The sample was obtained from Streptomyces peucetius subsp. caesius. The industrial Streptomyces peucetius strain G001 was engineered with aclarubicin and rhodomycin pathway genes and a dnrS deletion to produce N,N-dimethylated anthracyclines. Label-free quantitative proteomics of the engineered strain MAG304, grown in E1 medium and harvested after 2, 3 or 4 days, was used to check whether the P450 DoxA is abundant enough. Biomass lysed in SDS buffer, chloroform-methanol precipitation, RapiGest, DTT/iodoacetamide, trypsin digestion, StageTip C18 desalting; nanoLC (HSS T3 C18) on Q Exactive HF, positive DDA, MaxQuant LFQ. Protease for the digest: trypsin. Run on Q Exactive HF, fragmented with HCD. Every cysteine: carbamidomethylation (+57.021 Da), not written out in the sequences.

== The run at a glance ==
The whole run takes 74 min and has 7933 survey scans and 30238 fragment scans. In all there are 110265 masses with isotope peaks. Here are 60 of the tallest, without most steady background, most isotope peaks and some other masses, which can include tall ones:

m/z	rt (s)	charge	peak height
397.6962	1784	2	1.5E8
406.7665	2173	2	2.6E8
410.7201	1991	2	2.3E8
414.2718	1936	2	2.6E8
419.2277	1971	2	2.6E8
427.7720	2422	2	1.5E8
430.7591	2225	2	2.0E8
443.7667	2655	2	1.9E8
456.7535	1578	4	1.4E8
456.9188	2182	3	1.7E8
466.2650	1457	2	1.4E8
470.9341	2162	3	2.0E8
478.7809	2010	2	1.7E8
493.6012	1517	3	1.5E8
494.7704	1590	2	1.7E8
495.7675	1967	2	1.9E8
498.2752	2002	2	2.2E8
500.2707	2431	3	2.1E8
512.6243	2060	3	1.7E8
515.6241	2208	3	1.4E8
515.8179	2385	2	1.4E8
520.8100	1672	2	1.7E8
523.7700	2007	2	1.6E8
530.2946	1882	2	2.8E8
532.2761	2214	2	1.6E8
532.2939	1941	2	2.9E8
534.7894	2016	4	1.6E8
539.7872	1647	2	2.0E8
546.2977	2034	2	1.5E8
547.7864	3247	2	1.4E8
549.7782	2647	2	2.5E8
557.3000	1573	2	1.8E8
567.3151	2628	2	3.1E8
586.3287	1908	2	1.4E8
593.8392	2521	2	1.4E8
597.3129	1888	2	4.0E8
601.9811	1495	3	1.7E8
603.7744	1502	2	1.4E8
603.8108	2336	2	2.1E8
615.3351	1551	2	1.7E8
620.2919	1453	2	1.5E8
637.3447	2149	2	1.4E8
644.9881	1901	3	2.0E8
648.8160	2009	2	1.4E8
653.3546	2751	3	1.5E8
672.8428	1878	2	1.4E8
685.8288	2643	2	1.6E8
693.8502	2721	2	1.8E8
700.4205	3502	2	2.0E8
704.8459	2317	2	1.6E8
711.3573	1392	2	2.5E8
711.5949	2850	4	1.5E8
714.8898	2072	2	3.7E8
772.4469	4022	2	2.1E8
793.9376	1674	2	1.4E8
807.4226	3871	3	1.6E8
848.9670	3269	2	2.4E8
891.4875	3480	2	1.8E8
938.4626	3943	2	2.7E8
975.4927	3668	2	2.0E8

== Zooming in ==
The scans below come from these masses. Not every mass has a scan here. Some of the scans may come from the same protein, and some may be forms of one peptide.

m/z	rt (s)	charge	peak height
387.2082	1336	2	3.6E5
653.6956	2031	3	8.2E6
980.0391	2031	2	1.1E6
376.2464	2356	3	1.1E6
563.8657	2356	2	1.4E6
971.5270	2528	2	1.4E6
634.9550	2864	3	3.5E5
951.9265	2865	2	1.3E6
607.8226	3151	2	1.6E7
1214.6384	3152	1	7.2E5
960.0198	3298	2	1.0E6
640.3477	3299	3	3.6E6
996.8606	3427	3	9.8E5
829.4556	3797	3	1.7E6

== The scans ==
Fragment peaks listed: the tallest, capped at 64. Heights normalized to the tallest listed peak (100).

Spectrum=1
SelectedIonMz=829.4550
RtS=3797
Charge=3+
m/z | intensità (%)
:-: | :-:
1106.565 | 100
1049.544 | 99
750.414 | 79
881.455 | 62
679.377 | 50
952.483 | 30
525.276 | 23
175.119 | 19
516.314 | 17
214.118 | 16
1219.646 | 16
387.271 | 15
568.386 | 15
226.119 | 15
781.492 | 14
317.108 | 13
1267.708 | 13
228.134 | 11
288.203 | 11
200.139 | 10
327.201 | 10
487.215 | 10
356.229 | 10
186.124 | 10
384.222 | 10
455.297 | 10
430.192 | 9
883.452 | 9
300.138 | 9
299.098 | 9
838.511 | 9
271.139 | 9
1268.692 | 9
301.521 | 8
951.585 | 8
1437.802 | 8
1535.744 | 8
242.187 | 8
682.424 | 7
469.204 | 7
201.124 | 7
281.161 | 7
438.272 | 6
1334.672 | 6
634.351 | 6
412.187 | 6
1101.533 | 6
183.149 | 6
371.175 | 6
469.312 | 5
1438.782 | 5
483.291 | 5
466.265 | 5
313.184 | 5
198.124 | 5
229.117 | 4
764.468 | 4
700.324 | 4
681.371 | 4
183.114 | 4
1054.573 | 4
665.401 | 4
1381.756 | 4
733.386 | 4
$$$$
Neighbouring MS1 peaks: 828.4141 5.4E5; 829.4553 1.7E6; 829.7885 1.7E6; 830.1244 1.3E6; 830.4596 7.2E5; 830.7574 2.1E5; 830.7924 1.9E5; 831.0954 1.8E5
Marked peaks:
175.12,y1+
186.12,internal VN-CO
200.14,internal NI-CO
201.12,internal DL-CO
214.12,internal VN
226.12,internal GPA
228.13,internal NI
229.12,internal DL
242.19,b2+
271.14,internal NVG
288.20,y2+
300.14,internal PAM
313.18,internal VNV
317.11,internal GGSD
327.20,internal NIV
356.23,b3+
371.18,internal PAMA
384.22,internal NVGI
387.27,y3+
455.30,internal KNIV
469.31,b4+
516.31,y4+
525.28,y9++
568.39,b5+
634.35,b13++
665.40,b6-NH3+
679.38,y5+
682.42,b6+
733.39,y6-NH3+
750.41,y6+
764.47,b7-NH3+
781.49,b7+
838.51,b8+
881.46,y7+
952.48,y8+
1049.54,y9+
1106.57,y10+
1219.65,y11+
1267.71,b13+
1334.67,y12+
1437.80,b15+
1535.74,y15+
Best match: IKNIVNVGIGGSDLGPAMAYEVLR
Assignment confidence: 99%

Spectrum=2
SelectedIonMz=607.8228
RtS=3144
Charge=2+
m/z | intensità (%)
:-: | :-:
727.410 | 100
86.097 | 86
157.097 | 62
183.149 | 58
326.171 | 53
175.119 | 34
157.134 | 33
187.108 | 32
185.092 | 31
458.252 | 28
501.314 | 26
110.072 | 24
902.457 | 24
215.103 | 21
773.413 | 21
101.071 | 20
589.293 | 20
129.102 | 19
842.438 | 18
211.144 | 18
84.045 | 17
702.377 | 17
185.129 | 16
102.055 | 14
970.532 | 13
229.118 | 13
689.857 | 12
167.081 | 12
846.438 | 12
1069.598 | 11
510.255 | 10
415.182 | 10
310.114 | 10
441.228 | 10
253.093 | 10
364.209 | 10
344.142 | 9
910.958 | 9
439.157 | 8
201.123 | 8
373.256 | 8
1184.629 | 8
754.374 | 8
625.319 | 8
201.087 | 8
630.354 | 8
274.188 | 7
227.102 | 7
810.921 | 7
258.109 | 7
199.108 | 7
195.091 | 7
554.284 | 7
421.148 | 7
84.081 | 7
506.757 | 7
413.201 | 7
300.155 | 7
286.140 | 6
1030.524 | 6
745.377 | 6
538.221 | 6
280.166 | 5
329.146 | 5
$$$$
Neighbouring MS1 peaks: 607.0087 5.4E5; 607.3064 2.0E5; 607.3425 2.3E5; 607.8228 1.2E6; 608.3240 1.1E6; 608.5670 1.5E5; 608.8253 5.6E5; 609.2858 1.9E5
Marked peaks:
84.05,imm. E-H2O
86.10,imm. L/I
101.07,imm. Q
102.06,imm. E
157.13,a2+
175.12,y1+
185.13,b2+
329.15,internal QEA
415.18,internal MPW
441.23,y3-NH3+
458.25,y3+
506.76,y8-H2O++
589.29,y4+
702.38,y5+
773.41,y6+
902.46,y7+
1030.52,y8+
Best match: ALQEALMPWR
Assignment confidence: 99%

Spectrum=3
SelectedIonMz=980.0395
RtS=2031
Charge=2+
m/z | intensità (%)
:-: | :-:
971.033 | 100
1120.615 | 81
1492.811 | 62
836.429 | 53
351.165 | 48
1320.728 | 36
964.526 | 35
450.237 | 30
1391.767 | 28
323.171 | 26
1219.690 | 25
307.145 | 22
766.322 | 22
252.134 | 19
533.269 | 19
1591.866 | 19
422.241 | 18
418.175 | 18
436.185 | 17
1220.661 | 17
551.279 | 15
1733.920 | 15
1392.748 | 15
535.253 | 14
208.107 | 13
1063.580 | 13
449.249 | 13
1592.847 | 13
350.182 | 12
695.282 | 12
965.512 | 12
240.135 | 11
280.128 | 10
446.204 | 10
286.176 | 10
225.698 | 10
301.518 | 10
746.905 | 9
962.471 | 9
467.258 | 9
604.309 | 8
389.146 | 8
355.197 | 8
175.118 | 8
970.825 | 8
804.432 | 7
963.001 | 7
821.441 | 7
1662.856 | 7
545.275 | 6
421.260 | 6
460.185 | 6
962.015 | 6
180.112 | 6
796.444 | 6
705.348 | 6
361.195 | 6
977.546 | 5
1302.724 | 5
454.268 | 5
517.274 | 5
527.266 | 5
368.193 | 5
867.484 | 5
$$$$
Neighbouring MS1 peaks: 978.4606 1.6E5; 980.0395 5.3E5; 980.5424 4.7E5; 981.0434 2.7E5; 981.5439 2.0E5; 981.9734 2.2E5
Marked peaks:
175.12,y1+
208.11,b2-H2O+
240.14,internal PAA
280.13,b3-NH3+
350.18,b4-H2O+
351.17,b4-NH3+
368.19,b4+
449.25,b5-H2O+
450.24,b5-NH3+
467.26,b5+
551.28,b6-NH3+
746.91,y15++
796.44,y16++
821.44,b9-H2O+
836.43,y8+
867.48,y18++
964.53,y9+
971.03,prec-H2O++
977.55,b11-H2O+
1063.58,y10+
1120.62,y11+
1219.69,y12+
1302.72,y13-H2O+
1320.73,y13+
1391.77,y14+
1492.81,y15+
1591.87,y16+
Best match: QPAAVTATVGVKPTYGGVSR
Assignment confidence: 99%
From: Glutamyl-tRNA(Gln) amidotransferase subunit A (gatA, A0ABY6IC52)

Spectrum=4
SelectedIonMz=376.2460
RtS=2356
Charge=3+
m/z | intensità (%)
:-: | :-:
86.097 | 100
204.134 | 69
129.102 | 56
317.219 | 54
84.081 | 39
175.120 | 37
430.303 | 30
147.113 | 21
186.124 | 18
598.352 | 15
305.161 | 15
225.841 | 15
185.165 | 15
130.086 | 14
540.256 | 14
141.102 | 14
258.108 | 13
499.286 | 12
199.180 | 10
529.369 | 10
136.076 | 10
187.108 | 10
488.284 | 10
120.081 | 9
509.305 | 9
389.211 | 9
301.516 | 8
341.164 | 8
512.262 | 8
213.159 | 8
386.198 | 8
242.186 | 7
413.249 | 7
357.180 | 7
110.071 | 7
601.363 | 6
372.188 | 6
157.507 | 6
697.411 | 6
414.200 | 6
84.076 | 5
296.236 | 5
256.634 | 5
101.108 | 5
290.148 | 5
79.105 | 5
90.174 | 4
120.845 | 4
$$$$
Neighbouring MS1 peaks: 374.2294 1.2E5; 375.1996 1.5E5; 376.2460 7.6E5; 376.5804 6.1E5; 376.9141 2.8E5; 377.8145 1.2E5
Marked peaks:
84.08,imm. K-NH3
86.10,imm. L/I
101.11,imm. K
129.10,y1-H2O+
130.09,y1-NH3+
147.11,y1+
185.17,internal VI-CO
186.12,y2-H2O+
187.11,y2-NH3+
204.13,y2+
213.16,internal VI
242.19,b2+
258.11,internal AAD
317.22,y3+
430.30,y4+
499.29,b5+
529.37,y5+
598.35,b6+
Best match: LKAADVVILGK
Assignment confidence: 99%
From: Glutamyl-tRNA(Gln) amidotransferase subunit A (gatA, A0ABY6IC52)

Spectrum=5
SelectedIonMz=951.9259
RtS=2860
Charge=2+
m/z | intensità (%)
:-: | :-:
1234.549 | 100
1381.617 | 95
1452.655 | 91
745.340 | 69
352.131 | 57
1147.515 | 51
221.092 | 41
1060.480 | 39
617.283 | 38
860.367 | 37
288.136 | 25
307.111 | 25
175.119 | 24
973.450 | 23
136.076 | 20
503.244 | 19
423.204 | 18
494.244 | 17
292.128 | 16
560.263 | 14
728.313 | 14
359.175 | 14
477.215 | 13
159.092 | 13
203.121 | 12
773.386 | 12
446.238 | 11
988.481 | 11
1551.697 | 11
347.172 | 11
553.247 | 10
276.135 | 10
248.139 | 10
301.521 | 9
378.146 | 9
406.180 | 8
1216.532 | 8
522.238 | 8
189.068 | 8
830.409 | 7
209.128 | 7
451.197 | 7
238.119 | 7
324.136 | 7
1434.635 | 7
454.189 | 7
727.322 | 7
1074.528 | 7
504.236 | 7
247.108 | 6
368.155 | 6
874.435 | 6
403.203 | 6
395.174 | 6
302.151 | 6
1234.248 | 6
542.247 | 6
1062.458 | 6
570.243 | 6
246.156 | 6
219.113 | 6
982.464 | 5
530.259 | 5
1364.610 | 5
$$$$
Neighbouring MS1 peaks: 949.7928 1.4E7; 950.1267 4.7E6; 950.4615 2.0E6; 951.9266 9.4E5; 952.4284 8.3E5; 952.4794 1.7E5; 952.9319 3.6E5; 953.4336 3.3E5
Marked peaks:
136.08,imm. Y
175.12,y1+
189.07,internal GM
219.11,internal AF
221.09,b2+
246.16,y2+
288.14,internal GMV
302.15,internal MVA
324.14,a3+
352.13,b3+
359.18,internal GMVA
423.20,a4+
451.20,b4+
494.24,a5+
503.24,y4+
522.24,b5+
560.26,y5+
617.28,y6+
728.31,y7-NH3+
745.34,y7+
860.37,y8+
973.45,y9+
1060.48,y10+
1147.52,y11+
1216.53,y12-H2O+
1234.55,y12+
1381.62,y13+
1434.64,y14-H2O+
1452.66,y14+
Best match: YGMVAFSSSLDQGGPCAR
Assignment confidence: 99%
From: Glutamyl-tRNA(Gln) amidotransferase subunit A (gatA, A0ABY6IC52)

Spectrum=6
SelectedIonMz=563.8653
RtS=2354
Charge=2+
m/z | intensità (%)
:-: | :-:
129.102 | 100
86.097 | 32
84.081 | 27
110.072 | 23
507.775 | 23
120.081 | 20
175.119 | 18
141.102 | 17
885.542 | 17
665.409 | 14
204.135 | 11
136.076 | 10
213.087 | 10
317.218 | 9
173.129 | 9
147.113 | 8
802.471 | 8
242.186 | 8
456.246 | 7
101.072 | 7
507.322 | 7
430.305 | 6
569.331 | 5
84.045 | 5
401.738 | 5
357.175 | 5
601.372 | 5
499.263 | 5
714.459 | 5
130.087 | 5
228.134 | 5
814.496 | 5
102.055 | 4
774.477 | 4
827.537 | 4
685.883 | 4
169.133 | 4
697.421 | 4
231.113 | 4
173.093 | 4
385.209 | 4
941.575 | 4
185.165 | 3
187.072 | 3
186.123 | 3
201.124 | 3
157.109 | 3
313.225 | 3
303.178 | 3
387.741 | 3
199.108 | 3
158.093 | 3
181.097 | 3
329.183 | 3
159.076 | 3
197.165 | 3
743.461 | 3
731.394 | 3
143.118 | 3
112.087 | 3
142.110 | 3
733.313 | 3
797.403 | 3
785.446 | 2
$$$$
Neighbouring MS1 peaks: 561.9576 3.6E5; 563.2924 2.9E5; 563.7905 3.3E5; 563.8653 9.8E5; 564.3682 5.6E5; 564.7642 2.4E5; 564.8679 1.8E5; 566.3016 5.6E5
The same neutral mass as scan 4, at another charge and at about the same time. The peaks in common include that scan's b2+, y1+, y2+, y3+ and y4+.
Marked peaks:
84.08,imm. K-NH3
86.10,imm. L/I
129.10,y1-H2O+
130.09,y1-NH3+
147.11,y1+
186.12,y2-H2O+
204.14,y2+
242.19,b2+
313.23,b3+
317.22,y3+
357.18,internal AADV
385.21,internal ADVV
430.31,y4+
507.32,y10++
697.42,b7+
743.46,y7+
814.50,y8+
885.54,y9+
Best match: LKAADVVILGK
Assignment confidence: 99%
From: Glutamyl-tRNA(Gln) amidotransferase subunit A (gatA, A0ABY6IC52)

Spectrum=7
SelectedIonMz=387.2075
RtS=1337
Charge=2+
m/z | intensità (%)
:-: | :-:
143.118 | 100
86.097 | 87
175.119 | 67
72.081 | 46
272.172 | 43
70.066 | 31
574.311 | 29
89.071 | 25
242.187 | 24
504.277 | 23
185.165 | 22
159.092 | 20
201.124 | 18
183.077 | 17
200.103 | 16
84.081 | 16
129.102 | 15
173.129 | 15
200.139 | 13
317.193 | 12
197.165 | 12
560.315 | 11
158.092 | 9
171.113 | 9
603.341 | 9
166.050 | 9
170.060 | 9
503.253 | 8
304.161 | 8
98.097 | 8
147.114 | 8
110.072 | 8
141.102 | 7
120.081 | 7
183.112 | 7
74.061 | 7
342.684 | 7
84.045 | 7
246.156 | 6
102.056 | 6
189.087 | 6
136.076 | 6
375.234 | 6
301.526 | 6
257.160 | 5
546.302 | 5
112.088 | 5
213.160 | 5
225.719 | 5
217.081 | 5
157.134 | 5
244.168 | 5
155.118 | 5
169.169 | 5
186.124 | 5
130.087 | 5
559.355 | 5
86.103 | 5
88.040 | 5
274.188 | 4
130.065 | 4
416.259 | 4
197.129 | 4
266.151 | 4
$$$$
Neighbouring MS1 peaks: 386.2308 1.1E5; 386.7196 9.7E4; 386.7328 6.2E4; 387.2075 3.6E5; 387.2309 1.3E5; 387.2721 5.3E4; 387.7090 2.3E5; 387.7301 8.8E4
Marked peaks:
84.05,imm. Q-NH3
112.09,imm. R-NH3
158.09,y1-NH3+
159.09,imm. W
175.12,y1+
183.08,b2-NH3+
200.10,b2+
246.16,y2+
317.19,y3+
574.31,y5+
Best match: AQWAAAR
Assignment confidence: 30%

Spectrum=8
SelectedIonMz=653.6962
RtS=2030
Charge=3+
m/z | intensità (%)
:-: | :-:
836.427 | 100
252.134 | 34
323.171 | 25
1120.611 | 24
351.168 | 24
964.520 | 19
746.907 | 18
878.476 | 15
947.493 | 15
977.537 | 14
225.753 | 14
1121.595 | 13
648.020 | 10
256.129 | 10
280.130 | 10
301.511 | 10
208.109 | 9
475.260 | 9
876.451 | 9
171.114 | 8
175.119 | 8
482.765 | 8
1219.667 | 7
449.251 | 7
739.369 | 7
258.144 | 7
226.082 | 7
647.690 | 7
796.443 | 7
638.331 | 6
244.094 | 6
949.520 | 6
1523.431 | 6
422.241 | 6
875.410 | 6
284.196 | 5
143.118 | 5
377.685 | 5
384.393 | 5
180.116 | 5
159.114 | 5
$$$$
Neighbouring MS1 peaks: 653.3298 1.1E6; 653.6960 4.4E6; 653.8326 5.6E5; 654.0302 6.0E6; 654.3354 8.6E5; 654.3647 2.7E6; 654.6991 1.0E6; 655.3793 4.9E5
Same neutral mass as scan 3, at another charge and at about the same time. Recurring here: that scan's y1+, y8+, y9+, y11+, y12+, y15++ and y16++.
Marked peaks:
143.12,internal AV-CO
171.11,internal AV
175.12,y1+
208.11,b2-H2O+
258.14,internal TVG
280.13,b3-NH3+
351.17,b4-NH3+
449.25,b5-H2O+
475.26,y5+
482.77,y9++
638.33,y6+
647.69,prec-H2O+++
648.02,prec-NH3+++
739.37,y7+
746.91,y15++
796.44,y16++
836.43,y8+
878.48,b10-H2O+
947.49,y9-NH3+
964.52,y9+
977.54,b11-H2O+
1120.61,y11+
1219.67,y12+
Best match: QPAAVTATVGVKPTYGGVSR
Assignment confidence: 99%
From: Glutamyl-tRNA(Gln) amidotransferase subunit A (gatA, A0ABY6IC52)

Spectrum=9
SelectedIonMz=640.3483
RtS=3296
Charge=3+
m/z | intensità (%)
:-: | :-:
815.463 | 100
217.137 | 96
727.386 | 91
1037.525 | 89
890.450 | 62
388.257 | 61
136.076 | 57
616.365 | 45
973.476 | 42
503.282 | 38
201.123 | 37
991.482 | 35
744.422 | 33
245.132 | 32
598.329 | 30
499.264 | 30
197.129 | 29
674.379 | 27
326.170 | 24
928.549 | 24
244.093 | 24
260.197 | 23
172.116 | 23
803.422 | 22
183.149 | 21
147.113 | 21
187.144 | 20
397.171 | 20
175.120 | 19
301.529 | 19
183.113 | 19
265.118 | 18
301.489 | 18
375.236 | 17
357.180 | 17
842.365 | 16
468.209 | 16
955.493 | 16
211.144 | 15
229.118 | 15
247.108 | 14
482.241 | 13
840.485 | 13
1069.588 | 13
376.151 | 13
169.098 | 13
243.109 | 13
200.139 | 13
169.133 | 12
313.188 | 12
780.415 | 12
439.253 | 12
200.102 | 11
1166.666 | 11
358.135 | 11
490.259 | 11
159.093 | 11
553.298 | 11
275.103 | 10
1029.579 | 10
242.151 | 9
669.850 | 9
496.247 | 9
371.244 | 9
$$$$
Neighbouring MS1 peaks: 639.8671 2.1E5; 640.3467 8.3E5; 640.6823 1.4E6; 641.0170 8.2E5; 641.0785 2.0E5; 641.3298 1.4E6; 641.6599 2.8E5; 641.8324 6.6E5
Marked peaks:
136.08,imm. Y
147.11,y1+
183.11,b2-NH3+
200.10,internal AQ
200.14,b2+
201.12,internal VE-CO
229.12,internal VE
242.15,internal QL
243.11,internal NQ
244.09,internal DGA
247.11,internal YT-H2O
260.20,y2+
265.12,internal YT
313.19,internal LAQ
357.18,internal QVE
388.26,y4+
482.24,b5-NH3+
496.25,b9++
499.26,b5+
503.28,y5+
598.33,b6+
616.37,y6+
727.39,b7+
744.42,y7+
815.46,y8+
890.45,b8+
928.55,y9+
973.48,b9-H2O+
991.48,b9+
1029.58,y10+
Best match: KAGNQVEYTLAQLDGALK
Assignment confidence: 99%

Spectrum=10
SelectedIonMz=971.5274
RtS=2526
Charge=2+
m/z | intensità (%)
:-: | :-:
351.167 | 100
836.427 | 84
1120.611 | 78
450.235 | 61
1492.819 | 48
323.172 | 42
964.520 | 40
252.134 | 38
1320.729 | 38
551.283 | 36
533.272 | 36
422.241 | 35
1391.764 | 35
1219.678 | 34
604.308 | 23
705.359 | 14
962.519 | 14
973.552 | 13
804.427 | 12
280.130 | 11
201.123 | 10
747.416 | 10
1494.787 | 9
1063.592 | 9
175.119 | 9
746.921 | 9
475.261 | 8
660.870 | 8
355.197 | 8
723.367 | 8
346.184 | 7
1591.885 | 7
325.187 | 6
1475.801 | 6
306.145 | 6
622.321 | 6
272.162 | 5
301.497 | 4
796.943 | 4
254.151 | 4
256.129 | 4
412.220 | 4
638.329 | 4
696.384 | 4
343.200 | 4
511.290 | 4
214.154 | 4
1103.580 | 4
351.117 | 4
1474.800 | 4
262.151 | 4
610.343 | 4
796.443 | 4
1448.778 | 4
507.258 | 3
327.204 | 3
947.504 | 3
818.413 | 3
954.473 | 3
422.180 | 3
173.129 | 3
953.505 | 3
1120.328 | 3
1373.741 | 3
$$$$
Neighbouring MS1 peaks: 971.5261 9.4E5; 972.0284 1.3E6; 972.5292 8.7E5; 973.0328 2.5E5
Compared with scan 3, the neutral mass is about 17.02 Da lighter. Shared peaks include that scan's y10+, y11+, y12+, y13+, y14+, y15+, y16+ and y16++. Moved by the same mass: scan 3's b4+ to 351.17, b5+ to 450.24.
Marked peaks:
173.13,internal VT-CO
175.12,y1+
201.12,internal VT
252.13,a3+
254.15,internal AVT-H2O
262.15,y2+
272.16,internal AVT
280.13,b3+
323.17,a4+
327.20,internal KPT
343.20,internal AAVT
351.17,b4+
422.24,a5+
450.24,b5+
475.26,y5+
511.29,internal PAAVTA
533.27,b6-H2O+
551.28,b6+
604.31,b7-H2O+
610.34,y12++
622.32,b7+
638.33,y6+
660.87,y13++
696.38,y14++
705.36,b8-H2O+
723.37,b8+
796.44,y16++
796.94,y16++ isotope
804.43,b9-H2O+
818.41,y8-H2O+
836.43,y8+
947.50,y9-NH3+
962.52,prec-H2O++
964.52,y9+
1063.59,y10+
1103.58,y11-NH3+
1120.61,y11+
1219.68,y12+
1320.73,y13+
1391.76,y14+
1474.80,y15-H2O+
1475.80,y15-H2O+ isotope
1492.82,y15+
1591.89,y16+
Best match: (pyro)-QPAAVTATVGVKPTYGGVSR
Assignment confidence: 99%
From: Glutamyl-tRNA(Gln) amidotransferase subunit A (gatA, A0ABY6IC52)

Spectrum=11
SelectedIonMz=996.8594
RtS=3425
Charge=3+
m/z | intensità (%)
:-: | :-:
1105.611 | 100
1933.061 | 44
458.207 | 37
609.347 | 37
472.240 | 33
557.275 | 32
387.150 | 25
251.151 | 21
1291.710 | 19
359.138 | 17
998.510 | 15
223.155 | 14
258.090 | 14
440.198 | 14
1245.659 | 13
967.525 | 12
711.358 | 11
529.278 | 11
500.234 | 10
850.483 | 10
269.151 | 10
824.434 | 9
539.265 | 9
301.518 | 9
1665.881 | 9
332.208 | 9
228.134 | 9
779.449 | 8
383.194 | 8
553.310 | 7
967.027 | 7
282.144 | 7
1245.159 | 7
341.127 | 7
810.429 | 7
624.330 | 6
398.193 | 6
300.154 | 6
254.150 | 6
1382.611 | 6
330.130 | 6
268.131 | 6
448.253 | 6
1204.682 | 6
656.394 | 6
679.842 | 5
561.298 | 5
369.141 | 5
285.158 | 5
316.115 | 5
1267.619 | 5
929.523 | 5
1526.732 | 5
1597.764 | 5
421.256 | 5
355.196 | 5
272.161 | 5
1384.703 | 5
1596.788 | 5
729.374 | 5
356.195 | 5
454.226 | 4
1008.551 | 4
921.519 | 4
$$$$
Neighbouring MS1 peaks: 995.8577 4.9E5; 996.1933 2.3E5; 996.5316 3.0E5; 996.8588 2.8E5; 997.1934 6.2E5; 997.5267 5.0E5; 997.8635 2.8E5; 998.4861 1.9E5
Marked peaks:
254.15,internal VPG
258.09,internal PC
282.14,internal EGI-H2O
300.15,internal EGI
316.12,internal EEG
330.13,b3+
341.13,internal PCT-H2O
355.20,internal PGIS
359.14,internal PCT
369.14,b4-H2O+
387.15,b4+
458.21,internal PCTV
472.24,a5+
500.23,b5+
553.31,y11++
557.28,internal PCTVV
609.35,y5+
779.45,y7+
824.43,y17-H2O++
850.48,y8+
921.52,y9+
967.03,y20++
967.53,y20++ isotope
1008.55,y10+
1105.61,y11+
1204.68,y12+
1245.16,y25++
1245.66,y25++ isotope
1291.71,y13+
1665.88,y17+
1933.06,y20+
Best match: AEEGIPCTVVPGISSSISVPSAAGIPVTHR
Assignment confidence: 90%

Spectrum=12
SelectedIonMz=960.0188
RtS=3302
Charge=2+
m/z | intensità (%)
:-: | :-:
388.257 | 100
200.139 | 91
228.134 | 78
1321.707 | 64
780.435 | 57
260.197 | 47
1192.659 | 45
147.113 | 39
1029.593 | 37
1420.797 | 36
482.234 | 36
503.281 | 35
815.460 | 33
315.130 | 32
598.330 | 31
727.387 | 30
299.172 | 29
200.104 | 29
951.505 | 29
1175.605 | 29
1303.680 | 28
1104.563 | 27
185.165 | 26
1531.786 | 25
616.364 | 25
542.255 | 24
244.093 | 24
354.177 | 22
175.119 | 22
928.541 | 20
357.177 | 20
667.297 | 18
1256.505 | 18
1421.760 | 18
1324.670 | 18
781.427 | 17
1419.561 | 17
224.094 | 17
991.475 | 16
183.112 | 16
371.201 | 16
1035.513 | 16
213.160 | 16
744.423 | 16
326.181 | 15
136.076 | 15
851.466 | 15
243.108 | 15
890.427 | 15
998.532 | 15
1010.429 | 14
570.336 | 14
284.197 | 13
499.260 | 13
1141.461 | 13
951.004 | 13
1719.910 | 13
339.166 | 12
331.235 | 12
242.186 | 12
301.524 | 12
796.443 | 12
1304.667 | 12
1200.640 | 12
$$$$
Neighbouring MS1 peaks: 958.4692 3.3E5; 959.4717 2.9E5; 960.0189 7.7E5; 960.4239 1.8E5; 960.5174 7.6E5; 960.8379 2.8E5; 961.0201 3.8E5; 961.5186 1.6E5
Same neutral mass as scan 9, in a different charge state and at about the same time. The peaks in common include that scan's y2+, y4+, y5+, y6+, y7+, y8+, y9+ and y10+.
Marked peaks:
136.08,imm. Y
147.11,y1+
183.11,b2-NH3+
200.10,internal AQ
200.14,b2+
228.13,internal QV
242.19,y2-H2O+
243.11,internal NQ
244.09,internal DGA
260.20,y2+
331.24,y3+
339.17,internal QVE-H2O
354.18,b4-NH3+
357.18,internal QVE
371.20,b4+
388.26,y4+
482.23,b5-NH3+
499.26,b5+
503.28,y5+
570.34,a6+
598.33,b6+
616.36,y6+
727.39,b7+
744.42,y7+
815.46,y8+
890.43,b8+
928.54,y9+
951.00,prec-H2O++
951.51,prec-NH3++
991.48,b9+
1029.59,y10+
1104.56,b10+
1175.61,b11+
1192.66,y11+
1303.68,b12+
1304.67,y12-NH3+
1321.71,y12+
1531.79,b14+
1719.91,y16+
Best match: KAGNQVEYTLAQLDGALK
Assignment confidence: 99%

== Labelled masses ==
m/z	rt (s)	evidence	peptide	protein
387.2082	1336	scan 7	AQWAAAR (only a guess)	-
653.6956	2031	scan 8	QPAAVTATVGVKPTYGGVSR	gatA
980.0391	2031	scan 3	QPAAVTATVGVKPTYGGVSR	gatA
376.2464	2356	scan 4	LKAADVVILGK	gatA
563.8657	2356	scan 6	LKAADVVILGK	gatA
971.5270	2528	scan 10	(pyro)-QPAAVTATVGVKPTYGGVSR	gatA
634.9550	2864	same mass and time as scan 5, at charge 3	YGMVAFSSSLDQGGPCAR	gatA
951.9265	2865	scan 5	YGMVAFSSSLDQGGPCAR	gatA
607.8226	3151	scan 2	ALQEALMPWR	-
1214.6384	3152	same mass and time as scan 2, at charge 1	ALQEALMPWR	-
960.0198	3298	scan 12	KAGNQVEYTLAQLDGALK	-
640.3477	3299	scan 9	KAGNQVEYTLAQLDGALK	-
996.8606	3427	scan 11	AEEGIPCTVVPGISSSISVPSAAGIPVTHR	-
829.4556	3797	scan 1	IKNIVNVGIGGSDLGPAMAYEVLR	-

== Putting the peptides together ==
- Scans 3, 4, 5, 6, 8 and 10: 3 peptides of Glutamyl-tRNA(Gln) amidotransferase subunit A (gatA, A0ABY6IC52). These scans cover residues 113-123 and 183-220 of its 498 residues.